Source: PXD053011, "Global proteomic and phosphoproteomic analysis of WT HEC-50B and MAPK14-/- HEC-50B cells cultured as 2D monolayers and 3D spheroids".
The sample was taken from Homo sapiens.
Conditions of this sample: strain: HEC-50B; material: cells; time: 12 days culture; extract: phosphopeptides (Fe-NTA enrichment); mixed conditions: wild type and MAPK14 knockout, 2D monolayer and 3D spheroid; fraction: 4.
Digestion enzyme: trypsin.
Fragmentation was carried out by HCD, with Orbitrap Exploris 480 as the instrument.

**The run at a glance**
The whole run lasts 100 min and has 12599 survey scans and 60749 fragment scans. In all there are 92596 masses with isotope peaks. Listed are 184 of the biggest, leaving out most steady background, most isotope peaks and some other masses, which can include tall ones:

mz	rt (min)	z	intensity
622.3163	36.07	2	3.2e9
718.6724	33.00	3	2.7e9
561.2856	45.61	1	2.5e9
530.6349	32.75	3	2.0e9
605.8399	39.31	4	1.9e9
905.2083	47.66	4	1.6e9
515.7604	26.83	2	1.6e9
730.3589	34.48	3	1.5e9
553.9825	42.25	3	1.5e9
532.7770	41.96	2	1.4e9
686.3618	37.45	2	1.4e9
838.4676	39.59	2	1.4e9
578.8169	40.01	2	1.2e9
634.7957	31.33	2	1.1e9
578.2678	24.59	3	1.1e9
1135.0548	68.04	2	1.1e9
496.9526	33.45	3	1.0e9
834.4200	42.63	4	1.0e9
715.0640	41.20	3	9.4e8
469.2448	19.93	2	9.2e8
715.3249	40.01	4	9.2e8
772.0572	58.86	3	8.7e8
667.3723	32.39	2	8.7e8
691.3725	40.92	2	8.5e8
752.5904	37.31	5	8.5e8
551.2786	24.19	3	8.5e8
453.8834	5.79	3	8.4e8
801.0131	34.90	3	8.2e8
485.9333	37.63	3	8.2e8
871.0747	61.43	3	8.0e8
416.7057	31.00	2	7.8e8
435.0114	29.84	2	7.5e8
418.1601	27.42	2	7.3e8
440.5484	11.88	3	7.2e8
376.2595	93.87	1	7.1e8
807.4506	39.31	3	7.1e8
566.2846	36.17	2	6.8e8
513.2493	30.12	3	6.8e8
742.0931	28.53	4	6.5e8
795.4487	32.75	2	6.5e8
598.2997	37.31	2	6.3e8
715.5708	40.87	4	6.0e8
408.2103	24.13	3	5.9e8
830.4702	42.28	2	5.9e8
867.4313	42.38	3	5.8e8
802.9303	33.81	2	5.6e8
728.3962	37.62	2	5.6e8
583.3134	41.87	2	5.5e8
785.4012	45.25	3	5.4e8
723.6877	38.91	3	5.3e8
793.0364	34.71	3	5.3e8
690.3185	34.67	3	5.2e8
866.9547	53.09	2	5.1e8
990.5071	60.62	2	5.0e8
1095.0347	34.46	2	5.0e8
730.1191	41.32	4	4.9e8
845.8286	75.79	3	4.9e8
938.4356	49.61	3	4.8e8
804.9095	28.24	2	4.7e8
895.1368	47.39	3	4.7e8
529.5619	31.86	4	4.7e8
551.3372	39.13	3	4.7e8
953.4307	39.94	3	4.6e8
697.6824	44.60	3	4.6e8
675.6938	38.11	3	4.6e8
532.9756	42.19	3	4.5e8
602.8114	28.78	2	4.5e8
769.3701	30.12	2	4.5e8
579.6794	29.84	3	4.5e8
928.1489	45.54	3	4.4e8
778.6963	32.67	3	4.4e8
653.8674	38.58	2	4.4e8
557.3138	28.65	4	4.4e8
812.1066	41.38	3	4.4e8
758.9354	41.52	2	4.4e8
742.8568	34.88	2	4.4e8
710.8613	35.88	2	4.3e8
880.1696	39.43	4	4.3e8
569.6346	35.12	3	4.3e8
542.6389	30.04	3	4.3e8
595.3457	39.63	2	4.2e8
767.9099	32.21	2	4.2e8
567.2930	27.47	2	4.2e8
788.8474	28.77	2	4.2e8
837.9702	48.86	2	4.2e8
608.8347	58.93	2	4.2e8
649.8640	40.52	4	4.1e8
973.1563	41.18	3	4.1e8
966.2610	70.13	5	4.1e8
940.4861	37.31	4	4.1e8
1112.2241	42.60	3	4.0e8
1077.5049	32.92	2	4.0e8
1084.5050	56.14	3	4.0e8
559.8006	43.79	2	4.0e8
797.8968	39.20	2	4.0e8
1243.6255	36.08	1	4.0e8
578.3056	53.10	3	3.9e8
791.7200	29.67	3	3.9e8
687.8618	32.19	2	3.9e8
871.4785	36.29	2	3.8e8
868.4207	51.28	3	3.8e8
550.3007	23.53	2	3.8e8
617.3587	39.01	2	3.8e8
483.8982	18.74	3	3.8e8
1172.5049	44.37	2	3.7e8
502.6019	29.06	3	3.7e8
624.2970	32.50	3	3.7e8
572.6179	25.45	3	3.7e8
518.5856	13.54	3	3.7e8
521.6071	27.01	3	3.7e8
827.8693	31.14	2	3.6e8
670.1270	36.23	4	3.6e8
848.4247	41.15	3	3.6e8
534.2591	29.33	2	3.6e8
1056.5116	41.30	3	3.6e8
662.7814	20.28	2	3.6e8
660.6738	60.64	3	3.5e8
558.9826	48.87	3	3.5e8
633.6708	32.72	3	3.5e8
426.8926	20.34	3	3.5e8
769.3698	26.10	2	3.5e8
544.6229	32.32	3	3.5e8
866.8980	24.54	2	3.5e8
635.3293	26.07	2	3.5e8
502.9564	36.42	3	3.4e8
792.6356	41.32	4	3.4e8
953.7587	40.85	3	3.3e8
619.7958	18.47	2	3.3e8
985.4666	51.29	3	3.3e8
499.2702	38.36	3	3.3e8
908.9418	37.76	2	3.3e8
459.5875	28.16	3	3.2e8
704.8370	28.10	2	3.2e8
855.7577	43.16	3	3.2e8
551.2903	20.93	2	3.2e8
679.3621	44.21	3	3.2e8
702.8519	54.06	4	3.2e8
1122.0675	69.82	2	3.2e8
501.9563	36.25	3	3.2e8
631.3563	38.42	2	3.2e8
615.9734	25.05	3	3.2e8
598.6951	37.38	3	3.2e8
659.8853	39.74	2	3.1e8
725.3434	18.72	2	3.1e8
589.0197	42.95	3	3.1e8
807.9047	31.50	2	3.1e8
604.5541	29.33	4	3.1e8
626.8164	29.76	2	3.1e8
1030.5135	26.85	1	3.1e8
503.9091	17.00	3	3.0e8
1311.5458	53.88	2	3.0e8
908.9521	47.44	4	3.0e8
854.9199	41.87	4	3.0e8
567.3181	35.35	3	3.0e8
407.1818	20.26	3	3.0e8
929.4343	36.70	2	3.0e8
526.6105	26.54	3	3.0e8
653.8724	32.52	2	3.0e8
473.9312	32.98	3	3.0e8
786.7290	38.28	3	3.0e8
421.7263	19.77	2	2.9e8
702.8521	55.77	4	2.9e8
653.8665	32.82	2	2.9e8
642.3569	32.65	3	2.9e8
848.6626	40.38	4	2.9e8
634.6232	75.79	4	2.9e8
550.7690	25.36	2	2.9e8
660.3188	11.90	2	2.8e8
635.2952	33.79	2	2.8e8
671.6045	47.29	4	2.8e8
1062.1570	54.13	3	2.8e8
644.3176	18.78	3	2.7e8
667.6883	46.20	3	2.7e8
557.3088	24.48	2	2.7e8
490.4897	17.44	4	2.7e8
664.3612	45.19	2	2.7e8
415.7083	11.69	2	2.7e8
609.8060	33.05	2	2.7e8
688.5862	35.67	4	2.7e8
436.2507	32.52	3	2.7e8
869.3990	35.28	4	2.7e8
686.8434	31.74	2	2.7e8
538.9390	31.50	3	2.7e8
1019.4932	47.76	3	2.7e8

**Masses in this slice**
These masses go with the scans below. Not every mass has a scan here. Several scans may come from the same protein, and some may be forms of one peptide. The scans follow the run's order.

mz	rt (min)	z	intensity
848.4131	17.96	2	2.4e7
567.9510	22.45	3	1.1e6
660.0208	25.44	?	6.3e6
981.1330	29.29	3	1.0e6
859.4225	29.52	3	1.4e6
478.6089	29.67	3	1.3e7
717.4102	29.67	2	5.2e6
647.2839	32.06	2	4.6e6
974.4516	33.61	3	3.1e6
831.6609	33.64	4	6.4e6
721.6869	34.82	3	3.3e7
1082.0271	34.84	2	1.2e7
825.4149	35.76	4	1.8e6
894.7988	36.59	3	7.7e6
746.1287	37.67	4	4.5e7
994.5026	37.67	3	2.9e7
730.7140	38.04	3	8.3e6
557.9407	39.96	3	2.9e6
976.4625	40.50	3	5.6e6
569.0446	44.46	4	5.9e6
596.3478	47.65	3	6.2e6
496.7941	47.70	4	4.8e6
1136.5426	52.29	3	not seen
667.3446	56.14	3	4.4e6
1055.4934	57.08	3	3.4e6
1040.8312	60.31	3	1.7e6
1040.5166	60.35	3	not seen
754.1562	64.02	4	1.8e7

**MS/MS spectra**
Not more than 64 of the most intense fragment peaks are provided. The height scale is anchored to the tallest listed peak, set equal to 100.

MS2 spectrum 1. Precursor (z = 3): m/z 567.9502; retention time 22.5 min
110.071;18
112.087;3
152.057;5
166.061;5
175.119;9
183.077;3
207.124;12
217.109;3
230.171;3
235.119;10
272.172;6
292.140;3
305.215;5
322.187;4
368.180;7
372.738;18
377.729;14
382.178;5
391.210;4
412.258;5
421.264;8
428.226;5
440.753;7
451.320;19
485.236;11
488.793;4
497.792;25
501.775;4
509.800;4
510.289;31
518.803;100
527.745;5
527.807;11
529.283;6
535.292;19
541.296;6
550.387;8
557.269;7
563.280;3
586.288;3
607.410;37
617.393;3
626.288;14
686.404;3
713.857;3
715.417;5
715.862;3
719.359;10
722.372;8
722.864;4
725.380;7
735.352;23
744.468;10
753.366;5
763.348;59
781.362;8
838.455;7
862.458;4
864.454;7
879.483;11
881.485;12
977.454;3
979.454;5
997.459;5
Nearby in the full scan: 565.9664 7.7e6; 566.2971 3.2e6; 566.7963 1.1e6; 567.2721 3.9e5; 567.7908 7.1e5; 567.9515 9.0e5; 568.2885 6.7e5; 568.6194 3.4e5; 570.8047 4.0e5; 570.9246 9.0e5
Putative IDs:
1) [+42.0106]-SAARES[+79.9663]HPHGVK[+304.2071] (confidence 0.99)
From: Small acidic protein (SMAP, O00193)
Ions assigned: {"110.071": "imm H", "112.087": "imm R-NH3", "183.077": "b2-H2O", "292.140": "internal PHG", "305.215": "whole tag", "372.738": "y4²⁺", "382.178": "b7-H3PO4²⁺", "391.210": "internal PHGV", "421.264": "y5²⁺", "428.226": "b4", "451.320": "y1", "527.745": "b10-H3PO4²⁺", "535.292": "precursor-H3PO4³⁺", "550.387": "y2", "557.269": "b5", "607.410": "y3", "626.288": "b6-H3PO4", "715.862": "y9²⁺", "744.468": "y4", "763.348": "b7-H3PO4", "997.459": "b9-H3PO4"}

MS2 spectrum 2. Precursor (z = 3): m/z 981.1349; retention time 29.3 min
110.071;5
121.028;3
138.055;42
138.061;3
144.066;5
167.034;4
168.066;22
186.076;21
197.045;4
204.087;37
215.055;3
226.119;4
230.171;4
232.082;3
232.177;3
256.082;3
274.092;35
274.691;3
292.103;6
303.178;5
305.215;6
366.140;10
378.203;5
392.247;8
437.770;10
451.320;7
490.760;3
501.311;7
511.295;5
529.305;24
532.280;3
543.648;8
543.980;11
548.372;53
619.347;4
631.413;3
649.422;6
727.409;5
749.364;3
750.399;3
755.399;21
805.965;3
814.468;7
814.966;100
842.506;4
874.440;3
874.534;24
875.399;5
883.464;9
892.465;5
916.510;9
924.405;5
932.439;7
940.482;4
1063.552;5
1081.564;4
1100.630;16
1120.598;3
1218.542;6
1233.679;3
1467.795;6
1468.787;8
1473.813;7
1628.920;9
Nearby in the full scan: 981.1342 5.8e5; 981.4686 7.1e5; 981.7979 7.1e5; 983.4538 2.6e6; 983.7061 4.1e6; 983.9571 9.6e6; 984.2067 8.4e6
Putative IDs:
1) [+304.2071]-SHPEPQTPK[+304.2071] with O-linked sugar of composition HexNAc2Hex2NeuAc2 (+1312.455 Da) (unlocalised) (confidence 0.90)
From: Trans-Golgi network integral membrane protein 2 (TGOLN2, O43493)
Ions assigned: {"110.071": "imm H", "138.055": "HexNAc fragment", "144.066": "HexNAc fragment", "168.066": "HexNAc-2H2O", "186.076": "HexNAc-H2O", "204.087": "HexNAc", "226.119": "internal PQ", "274.092": "NeuAc-H2O", "274.691": "y2²⁺", "292.103": "NeuAc", "305.215": "whole tag", "366.140": "HexHexNAc", "378.203": "b4²⁺", "392.247": "b1", "437.770": "y5²⁺", "451.320": "y1", "490.760": "b6²⁺", "501.311": "a2", "511.295": "b2-H2O", "529.305": "b2", "532.280": "b7-H2O²⁺", "543.648": "Y0³⁺", "543.980": "Y0³⁺ 13C", "548.372": "y2", "619.347": "y8²⁺", "631.413": "y3-H2O", "649.422": "y3", "727.409": "a4", "755.399": "b4", "814.966": "Y0²⁺", "874.534": "y5", "916.510": "Y1²⁺", "1063.552": "b7-H2O", "1081.564": "b7", "1100.630": "y7", "1628.920": "Y0"}

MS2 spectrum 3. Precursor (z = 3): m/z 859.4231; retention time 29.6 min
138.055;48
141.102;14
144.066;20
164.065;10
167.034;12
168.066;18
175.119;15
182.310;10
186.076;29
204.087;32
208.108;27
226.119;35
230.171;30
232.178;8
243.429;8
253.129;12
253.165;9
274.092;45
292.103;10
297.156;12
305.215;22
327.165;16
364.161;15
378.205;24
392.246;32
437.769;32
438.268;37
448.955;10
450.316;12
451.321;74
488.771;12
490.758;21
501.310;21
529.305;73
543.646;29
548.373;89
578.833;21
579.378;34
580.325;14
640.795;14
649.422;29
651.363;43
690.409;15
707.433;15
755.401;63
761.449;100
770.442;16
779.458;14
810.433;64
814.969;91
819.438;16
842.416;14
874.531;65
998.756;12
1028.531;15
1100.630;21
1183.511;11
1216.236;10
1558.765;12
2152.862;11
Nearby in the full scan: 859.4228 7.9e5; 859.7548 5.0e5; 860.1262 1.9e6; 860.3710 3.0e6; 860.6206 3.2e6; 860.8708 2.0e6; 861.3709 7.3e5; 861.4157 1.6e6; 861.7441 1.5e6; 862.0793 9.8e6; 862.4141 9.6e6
Putative IDs:
1) [+304.2071]-SHPEPQTPK[+304.2071] with O-linked sugar of composition HexNAc1Hex1NeuAc2 (+947.323 Da) (unlocalised) (confidence 0.90)
From: Trans-Golgi network integral membrane protein 2 (TGOLN2, O43493)
Ions assigned: {"138.055": "HexNAc fragment", "144.066": "HexNAc fragment", "168.066": "HexNAc-2H2O", "186.076": "HexNAc-H2O", "204.087": "HexNAc", "226.119": "internal PQ", "274.092": "NeuAc-H2O", "292.103": "NeuAc", "305.215": "whole tag", "327.165": "internal PQT", "364.161": "internal HPE", "378.205": "b4²⁺", "392.246": "b1", "437.769": "y5²⁺", "451.321": "y1", "490.758": "b6²⁺", "501.310": "a2", "529.305": "b2", "543.646": "Y0³⁺", "548.373": "y2", "649.422": "y3", "755.401": "b4", "814.969": "Y0²⁺", "874.531": "y5", "1100.630": "y7"}

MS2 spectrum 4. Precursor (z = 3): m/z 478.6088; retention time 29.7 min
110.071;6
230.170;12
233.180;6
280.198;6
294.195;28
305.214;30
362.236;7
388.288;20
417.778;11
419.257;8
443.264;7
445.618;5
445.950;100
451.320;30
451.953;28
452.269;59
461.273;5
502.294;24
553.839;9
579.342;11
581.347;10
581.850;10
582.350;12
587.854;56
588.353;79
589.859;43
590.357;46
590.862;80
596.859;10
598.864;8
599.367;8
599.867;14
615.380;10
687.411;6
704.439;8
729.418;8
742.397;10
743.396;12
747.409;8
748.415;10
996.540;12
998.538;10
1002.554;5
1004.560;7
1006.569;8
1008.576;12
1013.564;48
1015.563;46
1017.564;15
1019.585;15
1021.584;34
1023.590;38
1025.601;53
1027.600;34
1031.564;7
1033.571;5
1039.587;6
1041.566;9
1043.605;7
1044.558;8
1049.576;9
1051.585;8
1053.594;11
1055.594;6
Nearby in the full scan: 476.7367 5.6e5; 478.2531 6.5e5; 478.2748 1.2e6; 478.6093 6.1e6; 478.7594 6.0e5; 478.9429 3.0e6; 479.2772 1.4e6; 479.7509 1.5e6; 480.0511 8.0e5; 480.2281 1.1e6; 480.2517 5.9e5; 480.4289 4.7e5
Putative IDs:
1) [+304.2071]-GGT[+79.9663]LNRK[+304.2071] (confidence 0.99)
From: Rho GTPase-activating protein 17 (ARHGAP17, Q68EM7)
Ions assigned: {"305.214": "whole tag", "362.236": "b1", "417.778": "y4²⁺", "419.257": "b2", "443.264": "b6-H3PO4²⁺", "445.950": "precursor-H3PO4³⁺", "451.320": "y1", "502.294": "b3-H3PO4", "615.380": "b4-H3PO4", "704.439": "y3-NH3", "729.418": "b5-H3PO4", "998.538": "y5-NH3", "1015.563": "y5"}

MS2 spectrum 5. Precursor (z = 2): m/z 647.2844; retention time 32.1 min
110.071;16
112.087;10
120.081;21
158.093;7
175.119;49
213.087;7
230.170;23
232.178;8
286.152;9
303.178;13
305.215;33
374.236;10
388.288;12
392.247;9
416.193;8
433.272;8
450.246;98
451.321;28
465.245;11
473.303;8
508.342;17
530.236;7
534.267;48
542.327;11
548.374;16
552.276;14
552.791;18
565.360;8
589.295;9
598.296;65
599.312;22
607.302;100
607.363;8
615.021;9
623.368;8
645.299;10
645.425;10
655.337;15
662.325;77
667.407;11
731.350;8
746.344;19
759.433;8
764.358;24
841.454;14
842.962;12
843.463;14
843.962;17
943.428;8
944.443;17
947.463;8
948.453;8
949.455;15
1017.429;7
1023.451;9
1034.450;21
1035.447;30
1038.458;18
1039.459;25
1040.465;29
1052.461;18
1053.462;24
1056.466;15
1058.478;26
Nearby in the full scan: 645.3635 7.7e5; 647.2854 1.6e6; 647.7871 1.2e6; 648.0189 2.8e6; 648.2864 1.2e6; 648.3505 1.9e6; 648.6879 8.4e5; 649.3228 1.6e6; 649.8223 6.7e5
Putative IDs:
1) [+304.2071]-C[+57.0215]S[+79.9663]PDFQR (confidence 0.99)
From: Very large A-kinase anchor protein (CRYBG3, Q68DQ2)
Ions assigned: {"112.087": "imm R-NH3", "120.081": "imm F", "158.093": "y1-NH3", "175.119": "y1", "286.152": "y2-NH3", "303.178": "y2", "305.215": "whole tag", "450.246": "y3", "465.245": "b1", "534.267": "b2-H3PO4", "598.296": "precursor-H3PO4²⁺", "645.299": "y5-NH3", "662.325": "y5", "731.350": "y6-H3PO4", "746.344": "b4-H3PO4"}

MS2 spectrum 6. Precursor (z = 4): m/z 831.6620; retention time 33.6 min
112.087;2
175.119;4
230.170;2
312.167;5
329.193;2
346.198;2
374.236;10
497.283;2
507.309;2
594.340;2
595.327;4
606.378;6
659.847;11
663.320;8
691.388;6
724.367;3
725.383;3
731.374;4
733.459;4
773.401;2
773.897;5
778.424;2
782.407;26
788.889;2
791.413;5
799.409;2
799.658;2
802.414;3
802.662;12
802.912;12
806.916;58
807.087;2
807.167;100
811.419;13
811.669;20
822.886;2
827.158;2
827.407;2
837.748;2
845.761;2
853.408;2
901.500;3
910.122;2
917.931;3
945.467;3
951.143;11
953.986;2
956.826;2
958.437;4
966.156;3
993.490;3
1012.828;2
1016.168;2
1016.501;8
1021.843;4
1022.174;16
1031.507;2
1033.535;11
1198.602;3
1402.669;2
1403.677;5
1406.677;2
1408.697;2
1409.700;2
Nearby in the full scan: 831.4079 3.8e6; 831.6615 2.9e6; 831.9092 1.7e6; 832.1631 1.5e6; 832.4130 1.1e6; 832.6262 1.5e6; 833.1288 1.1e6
Putative IDs:
1) [+304.2071]-S[+79.9663]PSRDK[+304.2071]EEEEEERPGTSPPPAPGR with an M+1 precursor (confidence 0.95)
From: Very large A-kinase anchor protein (CRYBG3, Q68DQ2)
Ions assigned: {"112.087": "imm R-NH3", "175.119": "y1", "312.167": "y3-NH3", "329.193": "y3", "346.198": "y7²⁺", "497.283": "y5", "594.340": "y6", "595.327": "y12²⁺", "659.847": "y13²⁺", "691.388": "y7", "724.367": "y14²⁺", "778.424": "y8", "788.889": "y15²⁺", "799.409": "y19³⁺", "806.916": "precursor-H3PO4⁴⁺", "807.167": "precursor-H3PO4⁴⁺ 13C", "827.158": "precursor-NH3⁴⁺", "827.407": "precursor-NH3⁴⁺ 13C", "837.748": "y20³⁺", "853.408": "y16²⁺", "917.931": "y17²⁺", "951.143": "y23³⁺", "953.986": "b11-H3PO4²⁺", "1033.535": "y11", "1198.602": "y19²⁺"}

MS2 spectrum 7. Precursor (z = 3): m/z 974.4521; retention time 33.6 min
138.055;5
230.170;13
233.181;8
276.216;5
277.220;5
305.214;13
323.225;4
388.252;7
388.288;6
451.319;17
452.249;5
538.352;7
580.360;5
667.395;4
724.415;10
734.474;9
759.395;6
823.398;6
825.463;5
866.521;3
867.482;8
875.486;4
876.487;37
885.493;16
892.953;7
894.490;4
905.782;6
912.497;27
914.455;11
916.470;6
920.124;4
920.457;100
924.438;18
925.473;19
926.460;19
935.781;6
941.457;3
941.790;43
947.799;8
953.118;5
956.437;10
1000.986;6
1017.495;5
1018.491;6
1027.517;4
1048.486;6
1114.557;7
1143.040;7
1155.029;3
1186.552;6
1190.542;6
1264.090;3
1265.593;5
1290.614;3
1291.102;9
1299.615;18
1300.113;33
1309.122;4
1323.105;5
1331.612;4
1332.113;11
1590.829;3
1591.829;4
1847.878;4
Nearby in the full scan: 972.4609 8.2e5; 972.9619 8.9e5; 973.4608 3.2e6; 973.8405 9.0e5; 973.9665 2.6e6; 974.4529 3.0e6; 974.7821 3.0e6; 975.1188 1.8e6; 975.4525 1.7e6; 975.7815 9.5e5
Putative IDs:
1) [+304.2071]-M[+15.9949]SGS[+79.9663]ASSENREGTLSDSTGSEK[+304.2071] (confidence 0.40)
2) [+304.2071]-M[+15.9949]SGSAS[+79.9663]SENREGTLSDSTGSEK[+304.2071] (confidence 0.40)
3) [+304.2071]-M[+15.9949]S[+79.9663]GSASSENREGTLSDSTGSEK[+304.2071] (confidence 0.15)
Localization is not certain.
From: Trans-Golgi network integral membrane protein 2 (TGOLN2, O43493)
Ions assigned for the first candidate: {"305.214": "whole tag", "451.319": "y1", "452.249": "b1", "580.360": "y2", "667.395": "y3", "724.415": "y4", "823.398": "b6-H3PO4", "825.463": "y5", "892.953": "y14²⁺", "894.490": "y6-H2O", "912.497": "y6", "941.790": "precursor-H3PO4³⁺", "953.118": "precursor-CH4SO³⁺", "956.437": "b16-H3PO4²⁺", "1000.986": "y16²⁺", "1027.517": "y7", "1114.557": "y8", "1143.040": "y20-H3PO4²⁺", "1186.552": "y21-H3PO4²⁺"}

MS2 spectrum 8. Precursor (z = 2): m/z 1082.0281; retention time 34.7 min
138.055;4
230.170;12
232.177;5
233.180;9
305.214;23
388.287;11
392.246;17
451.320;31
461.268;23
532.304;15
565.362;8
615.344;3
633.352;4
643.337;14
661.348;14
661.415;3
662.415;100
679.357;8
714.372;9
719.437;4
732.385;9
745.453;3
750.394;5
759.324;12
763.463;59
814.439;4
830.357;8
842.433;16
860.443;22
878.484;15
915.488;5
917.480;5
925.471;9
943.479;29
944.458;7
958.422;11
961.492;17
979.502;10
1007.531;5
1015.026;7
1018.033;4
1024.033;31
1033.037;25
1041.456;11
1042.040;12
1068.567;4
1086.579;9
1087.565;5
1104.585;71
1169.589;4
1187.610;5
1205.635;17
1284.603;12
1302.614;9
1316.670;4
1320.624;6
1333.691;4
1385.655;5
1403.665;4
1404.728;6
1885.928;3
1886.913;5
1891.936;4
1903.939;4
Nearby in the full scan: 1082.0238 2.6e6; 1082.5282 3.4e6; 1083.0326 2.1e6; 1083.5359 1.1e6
Putative IDs:
1) [+304.2071]-SS[+79.9663]AEAQTPEDTPNK[+304.2071] (confidence 0.99)
From: Trans-Golgi network integral membrane protein 2 (TGOLN2, O43493)
Ions assigned: {"305.214": "whole tag", "392.246": "b1", "451.320": "y1", "461.268": "b2-H3PO4", "532.304": "b3-H3PO4", "565.362": "y2", "661.348": "b4-H3PO4", "662.415": "y3", "732.385": "b5-H3PO4", "745.453": "y4-H2O", "759.324": "b4", "763.463": "y4", "830.357": "b5", "860.443": "b6-H3PO4", "878.484": "y5", "958.422": "b6", "961.492": "b7-H3PO4", "1007.531": "y6", "1033.037": "precursor-H3PO4²⁺", "1041.456": "b7-H2O", "1086.579": "y7-H2O", "1087.565": "y7-NH3", "1104.585": "y7", "1205.635": "y8", "1302.614": "b10-H3PO4", "1316.670": "y9-NH3", "1333.691": "y9", "1403.665": "b11-H3PO4", "1404.728": "y10"}

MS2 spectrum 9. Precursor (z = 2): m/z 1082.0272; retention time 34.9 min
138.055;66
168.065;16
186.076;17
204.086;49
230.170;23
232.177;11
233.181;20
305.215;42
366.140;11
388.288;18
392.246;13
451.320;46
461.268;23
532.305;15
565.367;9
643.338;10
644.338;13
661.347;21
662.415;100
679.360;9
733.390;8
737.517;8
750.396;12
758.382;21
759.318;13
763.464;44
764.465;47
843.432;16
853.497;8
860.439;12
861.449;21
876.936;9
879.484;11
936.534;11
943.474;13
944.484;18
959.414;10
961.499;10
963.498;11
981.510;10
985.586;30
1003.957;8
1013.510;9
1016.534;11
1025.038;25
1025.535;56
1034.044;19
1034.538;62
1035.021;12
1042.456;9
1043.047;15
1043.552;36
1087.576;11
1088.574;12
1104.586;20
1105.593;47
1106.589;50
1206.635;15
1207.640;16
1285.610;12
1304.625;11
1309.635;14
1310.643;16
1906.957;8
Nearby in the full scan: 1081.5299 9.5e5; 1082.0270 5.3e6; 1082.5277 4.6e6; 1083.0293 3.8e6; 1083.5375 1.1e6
The same precursor as scan 8 and at about the same time. A modification may sit on another residue here, which would move the fragments between the two sites. The peaks in common include that scan's b1, y1, y2, y3, y4 and y7.
Putative IDs:
1) [+304.2071]-SSAEAQT[+79.9663]PEDTPNK[+304.2071] (confidence 0.80)
2) [+304.2071]-SS[+79.9663]AEAQTPEDTPNK[+304.2071] (confidence 0.20)
Localization is not certain.
From: Trans-Golgi network integral membrane protein 2 (TGOLN2, O43493)
Ions assigned for the first candidate: {"305.215": "whole tag", "392.246": "b1", "451.320": "y1", "461.268": "b2-H2O", "532.305": "b3-H2O", "565.367": "y2", "661.347": "b4-H2O", "662.415": "y3", "679.360": "b4", "750.396": "b5", "758.382": "y11-H3PO4²⁺", "763.464": "y4", "860.439": "b6-H2O", "961.499": "b7-H3PO4", "1104.586": "y7", "1285.610": "y8"}

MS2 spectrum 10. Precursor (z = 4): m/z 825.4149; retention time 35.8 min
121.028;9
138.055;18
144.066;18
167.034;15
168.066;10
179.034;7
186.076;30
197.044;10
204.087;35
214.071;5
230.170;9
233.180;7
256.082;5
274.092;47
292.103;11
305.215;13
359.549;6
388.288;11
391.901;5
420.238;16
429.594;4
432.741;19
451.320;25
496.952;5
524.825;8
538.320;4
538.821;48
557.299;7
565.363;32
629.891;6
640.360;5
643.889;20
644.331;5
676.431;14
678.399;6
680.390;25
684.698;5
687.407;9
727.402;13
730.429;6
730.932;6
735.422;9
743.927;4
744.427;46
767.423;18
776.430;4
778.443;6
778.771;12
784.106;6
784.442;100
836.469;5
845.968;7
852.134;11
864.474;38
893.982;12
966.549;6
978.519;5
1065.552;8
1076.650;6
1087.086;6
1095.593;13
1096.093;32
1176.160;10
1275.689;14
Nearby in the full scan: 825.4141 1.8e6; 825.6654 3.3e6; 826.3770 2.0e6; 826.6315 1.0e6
Putative IDs:
1) [+304.2071]-DHSK[+304.2071]PISNPSDNK[+304.2071] with O-linked sugar of composition HexNAc1Hex1NeuAc2 (+947.323 Da) (unlocalised) (confidence 0.90)
From: Trans-Golgi network integral membrane protein 2 (TGOLN2, O43493)
Ions assigned: {"138.055": "HexNAc fragment", "144.066": "HexNAc fragment", "168.066": "HexNAc-2H2O", "186.076": "HexNAc-H2O", "204.087": "HexNAc", "274.092": "NeuAc-H2O", "292.103": "NeuAc", "305.215": "whole tag", "359.549": "b4³⁺", "391.901": "b5³⁺", "420.238": "b1", "429.594": "b6³⁺", "432.741": "y5²⁺", "451.320": "y1", "538.821": "b4²⁺", "557.299": "b2", "565.363": "y2", "643.889": "b6²⁺", "644.331": "b3", "678.399": "b7-H2O²⁺", "680.390": "y3", "687.407": "b7²⁺", "735.422": "b8-H2O²⁺", "744.427": "b8²⁺", "767.423": "y4", "784.442": "b9-NH3²⁺", "836.469": "b10²⁺", "852.134": "Y1³⁺", "864.474": "y5", "893.982": "b11²⁺", "966.549": "y12²⁺", "978.519": "y6", "1065.552": "y7", "1176.160": "Y0²⁺", "1275.689": "y9"}

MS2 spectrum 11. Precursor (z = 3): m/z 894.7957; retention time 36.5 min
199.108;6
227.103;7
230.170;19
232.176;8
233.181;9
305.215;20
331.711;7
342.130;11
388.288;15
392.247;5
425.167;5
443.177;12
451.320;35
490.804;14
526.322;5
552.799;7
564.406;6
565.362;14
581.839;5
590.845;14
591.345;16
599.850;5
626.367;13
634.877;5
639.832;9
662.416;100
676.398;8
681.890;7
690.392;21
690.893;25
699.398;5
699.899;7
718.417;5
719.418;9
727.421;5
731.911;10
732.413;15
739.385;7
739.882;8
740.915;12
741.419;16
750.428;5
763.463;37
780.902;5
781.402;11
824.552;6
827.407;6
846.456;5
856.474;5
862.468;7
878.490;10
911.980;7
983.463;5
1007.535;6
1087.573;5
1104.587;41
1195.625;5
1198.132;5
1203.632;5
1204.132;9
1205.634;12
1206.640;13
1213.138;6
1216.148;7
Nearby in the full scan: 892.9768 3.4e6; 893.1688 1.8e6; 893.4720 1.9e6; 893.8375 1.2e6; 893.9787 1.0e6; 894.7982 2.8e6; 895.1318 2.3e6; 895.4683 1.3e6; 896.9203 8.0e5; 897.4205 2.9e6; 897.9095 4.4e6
Relative to scan 8, this peptide measures about 519.32 Da heavier. Shared peaks include that scan's y1, y2, y3, y4, y5, y6, y7 and y8.
Putative IDs:
1) [+304.2071]-SK[+304.2071]SS[+79.9663]AEAQTPEDTPNK[+304.2071] (confidence 0.70)
2) [+304.2071]-SK[+304.2071]S[+79.9663]SAEAQTPEDTPNK[+304.2071] (confidence 0.30)
Localization is not certain.
From: Trans-Golgi network integral membrane protein 2 (TGOLN2, O43493)
Ions assigned for the first candidate: {"199.108": "internal TP", "227.103": "internal PE", "305.215": "whole tag", "331.711": "y3²⁺", "342.130": "internal PED", "392.247": "b1", "443.177": "internal TPED", "451.320": "y1", "490.804": "b4-H3PO4²⁺", "526.322": "b5-H3PO4²⁺", "552.799": "y7²⁺", "565.362": "y2", "590.845": "b6-H3PO4²⁺", "591.345": "b6-H3PO4²⁺ 13C", "626.367": "b7-H3PO4²⁺", "639.832": "b6²⁺", "662.416": "y3", "690.392": "b8-H3PO4²⁺", "690.893": "b8-H3PO4²⁺ 13C", "739.385": "b8²⁺", "739.882": "b8²⁺ 13C", "740.915": "b9-H3PO4²⁺", "741.419": "b9-H3PO4²⁺ 13C", "763.463": "y4", "780.902": "b9-H2O²⁺", "824.552": "b2", "878.490": "y5", "1007.535": "y6", "1104.587": "y7", "1205.634": "y8", "1206.640": "y8 13C"}

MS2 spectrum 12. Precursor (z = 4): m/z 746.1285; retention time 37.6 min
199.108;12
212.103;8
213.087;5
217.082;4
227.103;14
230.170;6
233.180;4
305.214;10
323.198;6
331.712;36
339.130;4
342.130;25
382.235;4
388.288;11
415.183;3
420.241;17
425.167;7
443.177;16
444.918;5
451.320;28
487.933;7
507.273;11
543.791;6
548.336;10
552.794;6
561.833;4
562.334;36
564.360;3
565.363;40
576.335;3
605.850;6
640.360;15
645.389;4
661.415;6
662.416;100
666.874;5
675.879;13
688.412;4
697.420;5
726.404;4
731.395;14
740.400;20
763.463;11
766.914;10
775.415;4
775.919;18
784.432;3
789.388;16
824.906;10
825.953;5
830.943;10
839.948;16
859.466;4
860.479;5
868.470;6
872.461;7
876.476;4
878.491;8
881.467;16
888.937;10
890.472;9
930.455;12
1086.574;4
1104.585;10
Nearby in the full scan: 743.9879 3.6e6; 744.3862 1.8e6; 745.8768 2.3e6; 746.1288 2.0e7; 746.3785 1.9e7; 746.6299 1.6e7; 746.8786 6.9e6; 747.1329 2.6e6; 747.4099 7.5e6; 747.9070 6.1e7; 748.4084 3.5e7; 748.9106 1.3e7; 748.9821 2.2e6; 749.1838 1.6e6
Relative to scan 8, the neutral mass is about 818.44 Da heavier. Shared peaks include scan 8's y1, y2, y3, y4, y5 and y7.
Putative IDs:
1) [+304.2071]-DSPSK[+304.2071]SS[+79.9663]AEAQTPEDTPNK[+304.2071] (confidence 0.90)
2) [+304.2071]-DSPSK[+304.2071]S[+79.9663]SAEAQTPEDTPNK[+304.2071] (confidence 0.05)
Localization is not certain.
From: Trans-Golgi network integral membrane protein 2 (TGOLN2, O43493)
Ions assigned for the first candidate: {"199.108": "internal TP", "212.103": "internal PN", "217.082": "internal DT", "227.103": "internal PE", "305.214": "whole tag", "323.198": "y3-NH3²⁺", "331.712": "y3²⁺", "342.130": "internal PED", "382.235": "y4²⁺", "420.241": "b1", "443.177": "internal TPED", "451.320": "y1", "507.273": "b2", "543.791": "y7-H2O²⁺", "548.336": "y2-NH3", "552.794": "y7²⁺", "562.334": "b5²⁺", "565.363": "y2", "576.335": "a3", "605.850": "b6²⁺", "640.360": "b7-H3PO4²⁺", "645.389": "y3-NH3", "662.416": "y3", "675.879": "b8-H3PO4²⁺", "740.400": "b9-H3PO4²⁺", "763.463": "y4", "775.919": "b10-H3PO4²⁺", "789.388": "b9²⁺", "824.906": "b10²⁺", "839.948": "b11-H3PO4²⁺", "860.479": "y5-H2O", "878.491": "y5", "888.937": "b11²⁺", "890.472": "b12-H3PO4²⁺", "930.455": "b12-H2O²⁺", "1086.574": "y7-H2O", "1104.585": "y7"}

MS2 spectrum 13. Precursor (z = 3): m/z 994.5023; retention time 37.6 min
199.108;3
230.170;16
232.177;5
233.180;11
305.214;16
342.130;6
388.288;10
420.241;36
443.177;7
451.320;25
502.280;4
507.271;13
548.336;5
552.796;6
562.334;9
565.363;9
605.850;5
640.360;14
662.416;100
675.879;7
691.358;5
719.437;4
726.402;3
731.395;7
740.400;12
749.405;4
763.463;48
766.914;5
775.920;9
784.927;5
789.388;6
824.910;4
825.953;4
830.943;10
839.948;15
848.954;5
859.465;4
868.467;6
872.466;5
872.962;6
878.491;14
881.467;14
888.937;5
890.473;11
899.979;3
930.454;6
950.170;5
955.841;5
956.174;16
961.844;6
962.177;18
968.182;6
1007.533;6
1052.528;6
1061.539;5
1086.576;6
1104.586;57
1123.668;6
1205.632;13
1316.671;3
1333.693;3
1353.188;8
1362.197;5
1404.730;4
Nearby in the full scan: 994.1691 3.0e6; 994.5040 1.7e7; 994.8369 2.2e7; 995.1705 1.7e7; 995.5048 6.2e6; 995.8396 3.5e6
Same neutral mass as scan 12, at another charge and at about the same time. Recurring here: that scan's b11²⁺, y1, y2, y3, y4, y5, y7 and y7²⁺.
Putative IDs:
1) [+304.2071]-DSPSK[+304.2071]SS[+79.9663]AEAQTPEDTPNK[+304.2071] (confidence 0.95)
2) [+304.2071]-DSPSK[+304.2071]S[+79.9663]SAEAQTPEDTPNK[+304.2071] (confidence 0.05)
Localization is not certain.
From: Trans-Golgi network integral membrane protein 2 (TGOLN2, O43493)
Ions assigned for the first candidate: {"199.108": "internal TP", "305.214": "whole tag", "342.130": "internal PED", "420.241": "b1", "443.177": "internal TPED", "451.320": "y1", "507.271": "b2", "548.336": "y2-NH3", "552.796": "y7²⁺", "562.334": "b5²⁺", "565.363": "y2", "605.850": "b6²⁺", "640.360": "b7-H3PO4²⁺", "662.416": "y3", "675.879": "b8-H3PO4²⁺", "691.358": "b4", "740.400": "b9-H3PO4²⁺", "763.463": "y4", "775.920": "b10-H3PO4²⁺", "789.388": "b9²⁺", "824.910": "b10²⁺", "839.948": "b11-H3PO4²⁺", "878.491": "y5", "888.937": "b11²⁺", "890.473": "b12-H3PO4²⁺", "930.454": "b12-H2O²⁺", "961.844": "precursor-H3PO4³⁺", "962.177": "precursor-H3PO4³⁺ 13C", "1007.533": "y6", "1086.576": "y7-H2O", "1104.586": "y7", "1123.668": "b5", "1205.632": "y8", "1316.671": "y9-NH3", "1333.693": "y9", "1404.730": "y10"}

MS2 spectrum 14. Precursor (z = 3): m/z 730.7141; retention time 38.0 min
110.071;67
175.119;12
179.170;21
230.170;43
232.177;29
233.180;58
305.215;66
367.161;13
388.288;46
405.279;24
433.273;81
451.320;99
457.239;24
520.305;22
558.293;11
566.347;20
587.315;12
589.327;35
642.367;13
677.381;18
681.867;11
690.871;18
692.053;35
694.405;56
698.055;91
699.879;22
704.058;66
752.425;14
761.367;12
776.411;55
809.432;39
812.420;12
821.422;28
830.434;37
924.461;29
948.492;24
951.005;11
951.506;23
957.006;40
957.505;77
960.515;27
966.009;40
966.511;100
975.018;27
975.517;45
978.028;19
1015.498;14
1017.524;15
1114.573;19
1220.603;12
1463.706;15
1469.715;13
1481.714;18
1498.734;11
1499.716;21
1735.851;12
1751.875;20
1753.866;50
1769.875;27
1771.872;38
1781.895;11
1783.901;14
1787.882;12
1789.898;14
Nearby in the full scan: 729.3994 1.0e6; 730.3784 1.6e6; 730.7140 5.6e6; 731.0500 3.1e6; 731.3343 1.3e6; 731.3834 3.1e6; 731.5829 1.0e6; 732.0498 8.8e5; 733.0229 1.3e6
Putative IDs:
1) [+304.2071]-QSS[+79.9663]FK[+304.2071]DDQDK[+304.2071] (confidence 0.98)
From: Very large A-kinase anchor protein (CRYBG3, Q68DQ2)
Ions assigned: {"305.215": "whole tag", "405.279": "a1", "433.273": "b1", "451.320": "y1", "520.305": "b2", "566.347": "y2", "589.327": "b3-H3PO4", "642.367": "b6-H3PO4²⁺", "677.381": "y3-NH3", "694.405": "y3", "698.055": "precursor-H3PO4³⁺", "699.879": "b7-H3PO4²⁺", "752.425": "y7²⁺", "809.432": "y4", "821.422": "b9-H3PO4²⁺", "924.461": "y5"}

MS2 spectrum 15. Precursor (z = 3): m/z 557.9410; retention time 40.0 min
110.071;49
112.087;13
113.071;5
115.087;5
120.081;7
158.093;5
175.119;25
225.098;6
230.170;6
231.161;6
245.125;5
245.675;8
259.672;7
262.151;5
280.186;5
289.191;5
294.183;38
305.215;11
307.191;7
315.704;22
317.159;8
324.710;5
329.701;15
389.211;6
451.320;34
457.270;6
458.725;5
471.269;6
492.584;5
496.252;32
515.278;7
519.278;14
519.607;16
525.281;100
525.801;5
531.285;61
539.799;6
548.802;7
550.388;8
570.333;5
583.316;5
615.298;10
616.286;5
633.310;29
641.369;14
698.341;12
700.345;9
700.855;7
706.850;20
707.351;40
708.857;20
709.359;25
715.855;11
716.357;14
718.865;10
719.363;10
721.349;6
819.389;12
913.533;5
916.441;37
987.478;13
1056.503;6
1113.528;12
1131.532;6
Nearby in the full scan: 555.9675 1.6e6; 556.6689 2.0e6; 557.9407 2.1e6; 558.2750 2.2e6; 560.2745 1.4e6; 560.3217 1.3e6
Putative IDs:
1) [+304.2071]-RGS[+79.9663]APWHSFSR (confidence 0.99)
From: Very large A-kinase anchor protein (CRYBG3, Q68DQ2)
Ions assigned: {"110.071": "imm H", "112.087": "imm R-NH3", "120.081": "imm F", "158.093": "y1-NH3", "175.119": "y1", "225.098": "internal HS", "231.161": "b1²⁺", "245.125": "y2-NH3", "259.672": "b2²⁺", "262.151": "y2", "294.183": "b3-H3PO4²⁺", "305.215": "whole tag", "317.159": "y5²⁺", "329.701": "b4-H3PO4²⁺", "458.725": "y7²⁺", "471.269": "b6-H3PO4²⁺", "496.252": "y4", "525.281": "precursor-H3PO4³⁺", "539.799": "b7-H3PO4²⁺", "583.316": "b8-H3PO4²⁺", "615.298": "y5-H2O", "616.286": "y5-NH3", "633.310": "y5", "819.389": "y6", "916.441": "y7", "987.478": "y8", "1056.503": "y9-H3PO4", "1113.528": "y10-H3PO4"}

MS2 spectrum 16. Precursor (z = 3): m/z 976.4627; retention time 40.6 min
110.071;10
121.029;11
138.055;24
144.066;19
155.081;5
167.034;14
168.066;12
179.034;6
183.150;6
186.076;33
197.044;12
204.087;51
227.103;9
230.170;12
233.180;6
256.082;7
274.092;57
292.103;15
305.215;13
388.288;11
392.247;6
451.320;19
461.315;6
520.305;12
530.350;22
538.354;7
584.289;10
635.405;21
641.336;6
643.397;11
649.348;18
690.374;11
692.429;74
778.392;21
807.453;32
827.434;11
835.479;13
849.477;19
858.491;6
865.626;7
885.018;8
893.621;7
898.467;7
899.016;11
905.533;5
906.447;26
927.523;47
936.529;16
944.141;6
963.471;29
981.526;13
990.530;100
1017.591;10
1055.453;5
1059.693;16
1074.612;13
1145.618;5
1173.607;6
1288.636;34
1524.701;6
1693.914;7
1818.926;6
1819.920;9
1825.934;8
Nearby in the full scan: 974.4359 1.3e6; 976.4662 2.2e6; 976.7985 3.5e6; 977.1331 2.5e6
Putative IDs:
1) [+304.2071]-SGAEEQGPIDGPSK[+304.2071], carrying O-linked sugar of composition HexNAc1Hex1NeuAc2 (+947.323 Da) at an undetermined site (confidence 0.90)
From: Trans-Golgi network integral membrane protein 2 (TGOLN2, O43493)
Ions assigned: {"138.055": "HexNAc fragment", "144.066": "HexNAc fragment", "155.081": "internal GP", "168.066": "HexNAc-2H2O", "186.076": "HexNAc-H2O", "204.087": "HexNAc", "274.092": "NeuAc-H2O", "292.103": "NeuAc", "305.215": "whole tag", "392.247": "b1", "451.320": "y1", "520.305": "b3", "538.354": "y2", "635.405": "y3", "649.348": "b4", "692.429": "y4", "778.392": "b5", "807.453": "y5", "906.447": "b6", "963.471": "b7", "990.530": "Y0²⁺", "1017.591": "y7", "1074.612": "y8", "1145.618": "a9", "1173.607": "b9", "1288.636": "b10"}

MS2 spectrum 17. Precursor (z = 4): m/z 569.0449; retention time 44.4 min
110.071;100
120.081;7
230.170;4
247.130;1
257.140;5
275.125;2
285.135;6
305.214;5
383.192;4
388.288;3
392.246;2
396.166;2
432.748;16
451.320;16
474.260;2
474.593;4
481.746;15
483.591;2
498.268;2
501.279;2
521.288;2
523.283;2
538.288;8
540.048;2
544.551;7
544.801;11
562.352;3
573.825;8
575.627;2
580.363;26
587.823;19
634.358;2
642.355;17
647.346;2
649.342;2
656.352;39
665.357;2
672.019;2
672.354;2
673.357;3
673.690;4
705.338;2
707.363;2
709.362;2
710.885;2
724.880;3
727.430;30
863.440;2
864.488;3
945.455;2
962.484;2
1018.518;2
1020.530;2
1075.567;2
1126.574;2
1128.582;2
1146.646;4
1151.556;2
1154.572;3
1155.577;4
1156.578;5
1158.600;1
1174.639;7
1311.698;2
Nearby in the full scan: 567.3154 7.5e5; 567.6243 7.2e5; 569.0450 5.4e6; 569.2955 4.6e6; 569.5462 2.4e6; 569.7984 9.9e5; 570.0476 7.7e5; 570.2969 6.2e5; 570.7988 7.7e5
Putative IDs:
1) [+304.2071]-SES[+79.9663]RTDLVHHFEK[+304.2071] (confidence 0.60)
2) [+304.2071]-SESRT[+79.9663]DLVHHFEK[+304.2071] (confidence 0.40)
Localization is not certain.
From: Very large A-kinase anchor protein (CRYBG3, Q68DQ2)
Ions assigned for the first candidate: {"110.071": "imm H", "120.081": "imm F", "247.130": "internal HH-CO", "257.140": "internal HF-CO", "275.125": "internal HH", "285.135": "internal HF", "305.214": "whole tag", "392.246": "b1", "432.748": "y4²⁺", "451.320": "y1", "481.746": "b6-H3PO4²⁺", "501.279": "y5²⁺", "521.288": "b2", "538.288": "b7-H3PO4²⁺", "544.551": "precursor-H3PO4⁴⁺", "544.801": "precursor-H3PO4⁴⁺ 13C", "562.352": "y2-H2O", "580.363": "y2", "587.823": "b8-H3PO4²⁺", "656.352": "b9-H3PO4²⁺", "705.338": "b9²⁺", "724.880": "b10-H3PO4²⁺", "727.430": "y3", "864.488": "y4", "962.484": "b6-H3PO4", "1075.567": "b7-H3PO4", "1174.639": "b8-H3PO4", "1311.698": "b9-H3PO4"}

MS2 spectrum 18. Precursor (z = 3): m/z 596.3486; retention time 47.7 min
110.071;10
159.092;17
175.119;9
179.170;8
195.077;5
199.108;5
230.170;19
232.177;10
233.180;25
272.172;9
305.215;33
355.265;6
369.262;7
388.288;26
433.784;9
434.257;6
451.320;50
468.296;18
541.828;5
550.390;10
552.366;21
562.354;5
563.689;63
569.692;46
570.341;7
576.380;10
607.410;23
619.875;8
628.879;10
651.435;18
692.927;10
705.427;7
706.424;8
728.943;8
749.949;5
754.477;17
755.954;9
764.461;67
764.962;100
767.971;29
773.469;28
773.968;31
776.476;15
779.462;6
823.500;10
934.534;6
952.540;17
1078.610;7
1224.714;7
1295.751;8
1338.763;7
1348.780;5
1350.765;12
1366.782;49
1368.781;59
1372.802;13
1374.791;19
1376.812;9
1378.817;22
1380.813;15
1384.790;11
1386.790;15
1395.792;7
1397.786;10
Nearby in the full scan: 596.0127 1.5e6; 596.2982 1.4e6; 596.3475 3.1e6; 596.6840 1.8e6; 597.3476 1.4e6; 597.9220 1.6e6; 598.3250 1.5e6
Putative IDs:
1) [+304.2071]-K[+304.2071]ES[+79.9663]FGVK[+304.2071] (confidence 0.99)
From: Rho GTPase-activating protein 17 (ARHGAP17, Q68EM7)
Ions assigned: {"305.215": "whole tag", "369.262": "b1²⁺", "433.784": "b2²⁺", "451.320": "y1", "468.296": "b3-H3PO4²⁺", "541.828": "b4-H3PO4²⁺", "550.390": "y2", "563.689": "precursor-H3PO4³⁺", "570.341": "b5-H3PO4²⁺", "607.410": "y3", "619.875": "b6-H3PO4²⁺", "754.477": "y4", "823.500": "y5-H3PO4", "952.540": "y6-H3PO4"}

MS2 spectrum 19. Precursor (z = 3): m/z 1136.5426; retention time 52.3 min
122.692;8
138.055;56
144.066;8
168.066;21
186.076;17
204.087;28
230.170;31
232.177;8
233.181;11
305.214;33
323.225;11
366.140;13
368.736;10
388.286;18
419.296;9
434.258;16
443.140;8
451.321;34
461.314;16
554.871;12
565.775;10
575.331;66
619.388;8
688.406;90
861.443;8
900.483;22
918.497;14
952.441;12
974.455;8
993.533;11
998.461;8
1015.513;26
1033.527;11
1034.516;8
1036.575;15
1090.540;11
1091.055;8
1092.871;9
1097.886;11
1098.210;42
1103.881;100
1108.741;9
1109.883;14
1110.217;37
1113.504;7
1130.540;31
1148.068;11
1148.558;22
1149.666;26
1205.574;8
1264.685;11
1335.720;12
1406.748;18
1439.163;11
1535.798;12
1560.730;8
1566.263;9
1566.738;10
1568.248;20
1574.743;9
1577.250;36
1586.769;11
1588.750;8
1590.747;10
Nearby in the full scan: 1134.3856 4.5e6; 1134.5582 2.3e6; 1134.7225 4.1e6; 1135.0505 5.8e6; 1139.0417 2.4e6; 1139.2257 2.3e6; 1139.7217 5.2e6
Putative IDs:
1) [+304.2071]-RSAS[+79.9663]PDDDLGSSNWEAADLGNEERK[+304.2071] (confidence 0.95)
From: Small acidic protein (SMAP, O00193)
Ions assigned: {"305.214": "whole tag", "368.736": "y3²⁺", "443.140": "internal PDDD", "451.321": "y1", "461.314": "b1", "565.775": "b8-H3PO4²⁺", "575.331": "y7²⁺", "619.388": "b3", "688.406": "b4-H3PO4", "861.443": "y12²⁺", "900.483": "b6-H3PO4", "952.441": "b15-H3PO4²⁺", "998.461": "b6", "1015.513": "b7-H3PO4", "1036.575": "y6", "1090.540": "y17²⁺", "1103.881": "precursor-H3PO4³⁺", "1113.504": "b7", "1130.540": "precursor-H2O³⁺", "1148.068": "y18²⁺", "1149.666": "y7", "1205.574": "y19²⁺", "1264.685": "y8", "1335.720": "y9", "1406.748": "y10", "1535.798": "y11", "1588.750": "b13-H3PO4"}

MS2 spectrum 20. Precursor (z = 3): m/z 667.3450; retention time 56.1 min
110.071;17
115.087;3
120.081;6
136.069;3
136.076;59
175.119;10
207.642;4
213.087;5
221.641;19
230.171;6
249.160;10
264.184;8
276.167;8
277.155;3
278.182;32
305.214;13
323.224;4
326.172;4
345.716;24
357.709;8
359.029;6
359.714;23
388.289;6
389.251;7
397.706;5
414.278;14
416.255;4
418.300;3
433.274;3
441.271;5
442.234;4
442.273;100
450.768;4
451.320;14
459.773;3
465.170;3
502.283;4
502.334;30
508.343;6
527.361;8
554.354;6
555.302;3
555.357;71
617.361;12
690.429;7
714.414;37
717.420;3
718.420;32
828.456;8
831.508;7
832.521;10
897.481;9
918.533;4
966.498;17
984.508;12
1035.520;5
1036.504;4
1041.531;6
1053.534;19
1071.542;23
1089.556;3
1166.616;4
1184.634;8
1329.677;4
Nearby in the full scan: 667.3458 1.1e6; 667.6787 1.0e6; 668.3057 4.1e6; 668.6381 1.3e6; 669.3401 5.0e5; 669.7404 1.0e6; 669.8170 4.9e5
Putative IDs:
1) [+304.2071]-HLYISSS[+79.9663]NPDLITR (confidence 0.85)
2) [+304.2071]-HLYISS[+79.9663]SNPDLITR (confidence 0.15)
Localization is not certain.
From: Tyrosine-protein phosphatase non-receptor type 21 (PTPN21, Q16825)
Ions assigned for the first candidate: {"110.071": "imm H", "136.076": "imm Y", "175.119": "y1", "213.087": "internal PD", "221.641": "b1²⁺", "249.160": "internal LY-CO", "276.167": "y2", "277.155": "internal LY", "278.182": "b2²⁺", "305.214": "whole tag", "326.172": "internal PDL", "357.709": "y6²⁺", "359.714": "b3²⁺", "389.251": "y3", "414.278": "a1", "416.255": "b4²⁺", "442.273": "b1", "450.768": "b5-H2O²⁺", "459.773": "b5²⁺", "502.334": "y4", "527.361": "a2", "555.357": "b2", "617.361": "y5", "690.429": "a3", "714.414": "y6", "718.420": "b3", "828.456": "y7", "831.508": "b4", "897.481": "y8-H3PO4", "918.533": "b5", "984.508": "y9-H3PO4", "1071.542": "y10-H3PO4", "1184.634": "y11-H3PO4"}

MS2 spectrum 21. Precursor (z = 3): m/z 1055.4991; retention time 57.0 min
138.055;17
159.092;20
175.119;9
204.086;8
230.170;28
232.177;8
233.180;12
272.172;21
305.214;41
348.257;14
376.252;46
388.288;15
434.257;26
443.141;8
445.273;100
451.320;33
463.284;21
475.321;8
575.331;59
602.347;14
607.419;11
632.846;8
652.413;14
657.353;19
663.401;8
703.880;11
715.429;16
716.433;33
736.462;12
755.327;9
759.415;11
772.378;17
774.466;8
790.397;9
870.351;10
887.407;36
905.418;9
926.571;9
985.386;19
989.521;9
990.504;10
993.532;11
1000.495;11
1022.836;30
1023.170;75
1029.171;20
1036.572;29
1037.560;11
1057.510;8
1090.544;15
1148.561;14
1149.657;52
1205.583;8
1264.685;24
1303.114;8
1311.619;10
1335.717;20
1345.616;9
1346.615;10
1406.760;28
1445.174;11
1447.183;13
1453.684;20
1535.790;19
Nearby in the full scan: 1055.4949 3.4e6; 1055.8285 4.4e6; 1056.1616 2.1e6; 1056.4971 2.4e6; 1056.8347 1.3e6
Relative to scan 19, this peptide measures about 243.13 Da lighter. Shared peaks include that scan's y7, y7²⁺, y8, y9, y10, y11, y17²⁺ and y19²⁺. Shifted by that mass: scan 19's b3 to 376.252 (b1 here), b6 to 755.327 (b4 here).
Putative IDs:
1) [+304.2071]-AS[+79.9663]PDDDLGSSNWEAADLGNEERK[+304.2071] (confidence 0.99)
From: Small acidic protein (SMAP, O00193)
Ions assigned: {"159.092": "imm W", "305.214": "whole tag", "348.257": "a1", "376.252": "b1", "443.141": "internal PDDD", "445.273": "b2-H3PO4", "451.320": "y1", "575.331": "y7²⁺", "607.419": "y2", "632.846": "y8²⁺", "657.353": "b4-H3PO4", "703.880": "y10²⁺", "736.462": "y3", "755.327": "b4", "772.378": "b5-H3PO4", "870.351": "b5", "887.407": "b6-H3PO4", "985.386": "b6", "1000.495": "b7-H3PO4", "1022.836": "precursor-H3PO4³⁺", "1023.170": "precursor-H3PO4³⁺ 13C", "1036.572": "y6", "1057.510": "b8-H3PO4", "1090.544": "y17²⁺", "1149.657": "y7", "1205.583": "y19²⁺", "1264.685": "y8", "1303.114": "y21-NH3²⁺", "1311.619": "y21²⁺", "1335.717": "y9", "1345.616": "b11-H3PO4", "1346.615": "b11-H3PO4 13C", "1406.760": "y10", "1535.790": "y11"}

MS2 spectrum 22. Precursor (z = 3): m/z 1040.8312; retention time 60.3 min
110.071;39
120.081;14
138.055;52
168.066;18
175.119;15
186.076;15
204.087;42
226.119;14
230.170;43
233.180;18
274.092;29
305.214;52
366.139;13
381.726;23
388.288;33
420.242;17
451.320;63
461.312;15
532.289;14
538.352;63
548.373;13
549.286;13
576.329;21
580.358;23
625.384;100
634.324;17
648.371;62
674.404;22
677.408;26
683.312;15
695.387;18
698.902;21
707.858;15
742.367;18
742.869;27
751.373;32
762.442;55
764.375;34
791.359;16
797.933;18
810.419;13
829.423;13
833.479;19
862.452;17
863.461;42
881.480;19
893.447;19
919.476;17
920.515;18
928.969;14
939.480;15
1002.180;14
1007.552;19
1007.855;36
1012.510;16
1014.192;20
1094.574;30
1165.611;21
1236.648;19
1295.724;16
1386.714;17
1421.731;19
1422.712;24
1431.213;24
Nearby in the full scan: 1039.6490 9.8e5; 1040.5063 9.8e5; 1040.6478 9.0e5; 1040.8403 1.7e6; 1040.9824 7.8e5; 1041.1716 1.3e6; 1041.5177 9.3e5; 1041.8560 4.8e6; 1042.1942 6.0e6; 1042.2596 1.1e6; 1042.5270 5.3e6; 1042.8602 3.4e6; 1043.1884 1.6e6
Putative IDs:
1) [+304.2071]-RFS[+79.9663]ADEQFFSVGQAASSSAHSSK[+304.2071] with an M+1 precursor (confidence 0.85)
From: Phosphorylase b kinase regulatory subunit alpha, liver isoform (PHKA2, P46019)
Ions assigned: {"110.071": "imm H", "120.081": "imm F", "305.214": "whole tag", "381.726": "y4²⁺", "451.320": "y1", "461.312": "b1", "538.352": "y2", "625.384": "y3", "634.324": "b8-H3PO4²⁺", "677.408": "b3-H3PO4", "683.312": "b8²⁺", "707.858": "b9-H3PO4²⁺", "751.373": "b10-H3PO4²⁺", "762.442": "y4", "791.359": "b10-H2O²⁺", "829.423": "b12-H3PO4²⁺", "833.479": "y5", "863.461": "b5-H3PO4", "893.447": "b13-H3PO4²⁺", "920.515": "y6", "928.969": "b14-H3PO4²⁺", "1007.552": "y7", "1007.855": "precursor-H3PO4³⁺", "1094.574": "y8", "1165.611": "y9", "1236.648": "y10", "1421.731": "y12"}

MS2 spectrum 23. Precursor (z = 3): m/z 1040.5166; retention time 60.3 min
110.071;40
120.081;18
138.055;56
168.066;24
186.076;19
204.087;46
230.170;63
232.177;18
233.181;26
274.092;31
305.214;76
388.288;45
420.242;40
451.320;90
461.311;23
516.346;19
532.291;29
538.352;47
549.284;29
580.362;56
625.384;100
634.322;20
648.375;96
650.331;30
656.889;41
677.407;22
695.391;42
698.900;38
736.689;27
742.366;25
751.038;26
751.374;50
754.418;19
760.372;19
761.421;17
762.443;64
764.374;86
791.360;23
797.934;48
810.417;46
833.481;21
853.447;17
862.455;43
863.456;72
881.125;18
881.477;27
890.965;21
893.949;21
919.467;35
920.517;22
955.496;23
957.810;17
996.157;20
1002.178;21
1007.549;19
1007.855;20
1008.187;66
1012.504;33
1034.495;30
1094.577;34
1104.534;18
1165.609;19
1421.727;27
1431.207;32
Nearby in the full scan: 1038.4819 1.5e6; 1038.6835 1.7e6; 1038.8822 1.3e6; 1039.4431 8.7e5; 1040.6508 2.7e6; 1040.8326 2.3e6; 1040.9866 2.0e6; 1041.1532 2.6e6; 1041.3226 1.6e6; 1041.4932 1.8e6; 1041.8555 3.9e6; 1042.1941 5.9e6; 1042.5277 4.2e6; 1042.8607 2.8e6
Putative IDs:
1) [+304.2071]-RFSADEQFFS[+79.9663]VGQAASSSAHSSK[+304.2071] (confidence 0.45)
2) [+304.2071]-RFS[+79.9663]ADEQFFSVGQAASSSAHSSK[+304.2071] (confidence 0.45)
Localization is not certain.
From: Phosphorylase b kinase regulatory subunit alpha, liver isoform (PHKA2, P46019)
Ions assigned for the first candidate: {"110.071": "imm H", "120.081": "imm F", "305.214": "whole tag", "451.320": "y1", "461.311": "b1", "538.352": "y2", "625.384": "y3", "634.322": "b8-H2O²⁺", "677.407": "b3-H2O", "751.374": "b10-H3PO4²⁺", "762.443": "y4", "791.360": "b10-H2O²⁺", "833.481": "y5", "881.477": "b5", "920.517": "y6", "1007.549": "y7", "1007.855": "precursor-H3PO4³⁺", "1008.187": "precursor-H3PO4³⁺ 13C", "1034.495": "precursor-H2O³⁺", "1094.577": "y8", "1165.609": "y9", "1421.727": "y12"}

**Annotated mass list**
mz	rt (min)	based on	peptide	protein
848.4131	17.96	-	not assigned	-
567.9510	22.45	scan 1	[+42.0106]-SAARES[+79.9663]HPHGVK[+304.2071]	SMAP
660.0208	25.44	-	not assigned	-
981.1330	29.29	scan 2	[+304.2071]-SHPEPQTPK[+304.2071] and O-linked sugar of composition HexNAc2Hex2NeuAc2 (+1312.455 Da), position not fixed by the fragments	TGOLN2
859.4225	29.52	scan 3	[+304.2071]-SHPEPQTPK[+304.2071] with O-linked sugar of composition HexNAc1Hex1NeuAc2 (+947.323 Da); the site is not settled	TGOLN2
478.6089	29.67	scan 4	[+304.2071]-GGT[+79.9663]LNRK[+304.2071]	ARHGAP17
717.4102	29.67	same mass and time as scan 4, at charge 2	[+304.2071]-GGT[+79.9663]LNRK[+304.2071]	ARHGAP17
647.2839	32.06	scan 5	[+304.2071]-C[+57.0215]S[+79.9663]PDFQR	CRYBG3
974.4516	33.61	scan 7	[+304.2071]-M[+15.9949]SGS[+79.9663]ASSENREGTLSDSTGSEK[+304.2071] (site uncertain)	TGOLN2
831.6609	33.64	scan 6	[+304.2071]-S[+79.9663]PSRDK[+304.2071]EEEEEERPGTSPPPAPGR with an M+1 precursor	CRYBG3
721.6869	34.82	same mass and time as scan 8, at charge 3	[+304.2071]-SS[+79.9663]AEAQTPEDTPNK[+304.2071]	TGOLN2
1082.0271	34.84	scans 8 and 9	[+304.2071]-SS[+79.9663]AEAQTPEDTPNK[+304.2071]	TGOLN2
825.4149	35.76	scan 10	[+304.2071]-DHSK[+304.2071]PISNPSDNK[+304.2071] with O-linked sugar of composition HexNAc1Hex1NeuAc2 (+947.323 Da) (unlocalised)	TGOLN2
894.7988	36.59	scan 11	[+304.2071]-SK[+304.2071]SS[+79.9663]AEAQTPEDTPNK[+304.2071] (site uncertain)	TGOLN2
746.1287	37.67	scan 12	[+304.2071]-DSPSK[+304.2071]SS[+79.9663]AEAQTPEDTPNK[+304.2071] (site uncertain)	TGOLN2
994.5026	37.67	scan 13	[+304.2071]-DSPSK[+304.2071]SS[+79.9663]AEAQTPEDTPNK[+304.2071] (site uncertain)	TGOLN2
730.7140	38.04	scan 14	[+304.2071]-QSS[+79.9663]FK[+304.2071]DDQDK[+304.2071]	CRYBG3
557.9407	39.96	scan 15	[+304.2071]-RGS[+79.9663]APWHSFSR	CRYBG3
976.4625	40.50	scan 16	[+304.2071]-SGAEEQGPIDGPSK[+304.2071] and O-linked sugar of composition HexNAc1Hex1NeuAc2 (+947.323 Da), position not fixed by the fragments	TGOLN2
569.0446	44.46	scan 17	[+304.2071]-SES[+79.9663]RTDLVHHFEK[+304.2071] (site uncertain)	CRYBG3
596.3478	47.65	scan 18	[+304.2071]-K[+304.2071]ES[+79.9663]FGVK[+304.2071]	ARHGAP17
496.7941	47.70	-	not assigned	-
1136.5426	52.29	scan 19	[+304.2071]-RSAS[+79.9663]PDDDLGSSNWEAADLGNEERK[+304.2071]	SMAP
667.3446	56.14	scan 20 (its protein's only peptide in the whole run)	[+304.2071]-HLYISSS[+79.9663]NPDLITR (site uncertain)	PTPN21 (rests on one peptide)
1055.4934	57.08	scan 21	[+304.2071]-AS[+79.9663]PDDDLGSSNWEAADLGNEERK[+304.2071]	SMAP
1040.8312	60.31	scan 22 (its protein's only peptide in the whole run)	[+304.2071]-RFS[+79.9663]ADEQFFSVGQAASSSAHSSK[+304.2071] with an M+1 precursor	PHKA2 (rests on one peptide)
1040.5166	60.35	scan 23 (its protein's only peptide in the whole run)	[+304.2071]-RFSADEQFFS[+79.9663]VGQAASSSAHSSK[+304.2071] (site uncertain)	PHKA2 (rests on one peptide)
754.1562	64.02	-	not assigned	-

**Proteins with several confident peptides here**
- Scans 1, 19 and 21: 3 peptides of Small acidic protein (SMAP, O00193). These scans cover residues 2-38 of its 183 residues.
- Scans 2, 3, 7, 8, 9, 10, 11, 12, 13 and 16: 7 peptides of Trans-Golgi network integral membrane protein 2 (TGOLN2, O43493). These scans cover residues 56-83, 224-237, 261-273 and 346-367 of its 437 residues.
- Scans 4 and 18: 2 peptides of Rho GTPase-activating protein 17 (ARHGAP17, Q68EM7). These scans cover residues 495-501 and 511-517 of its 881 residues.
- Scans 5, 6, 14, 15 and 17: 5 peptides of Very large A-kinase anchor protein (CRYBG3, Q68DQ2). These scans cover residues 7-17, 23-46, 142-151, 394-400 and 2042-2054 of its 2970 residues.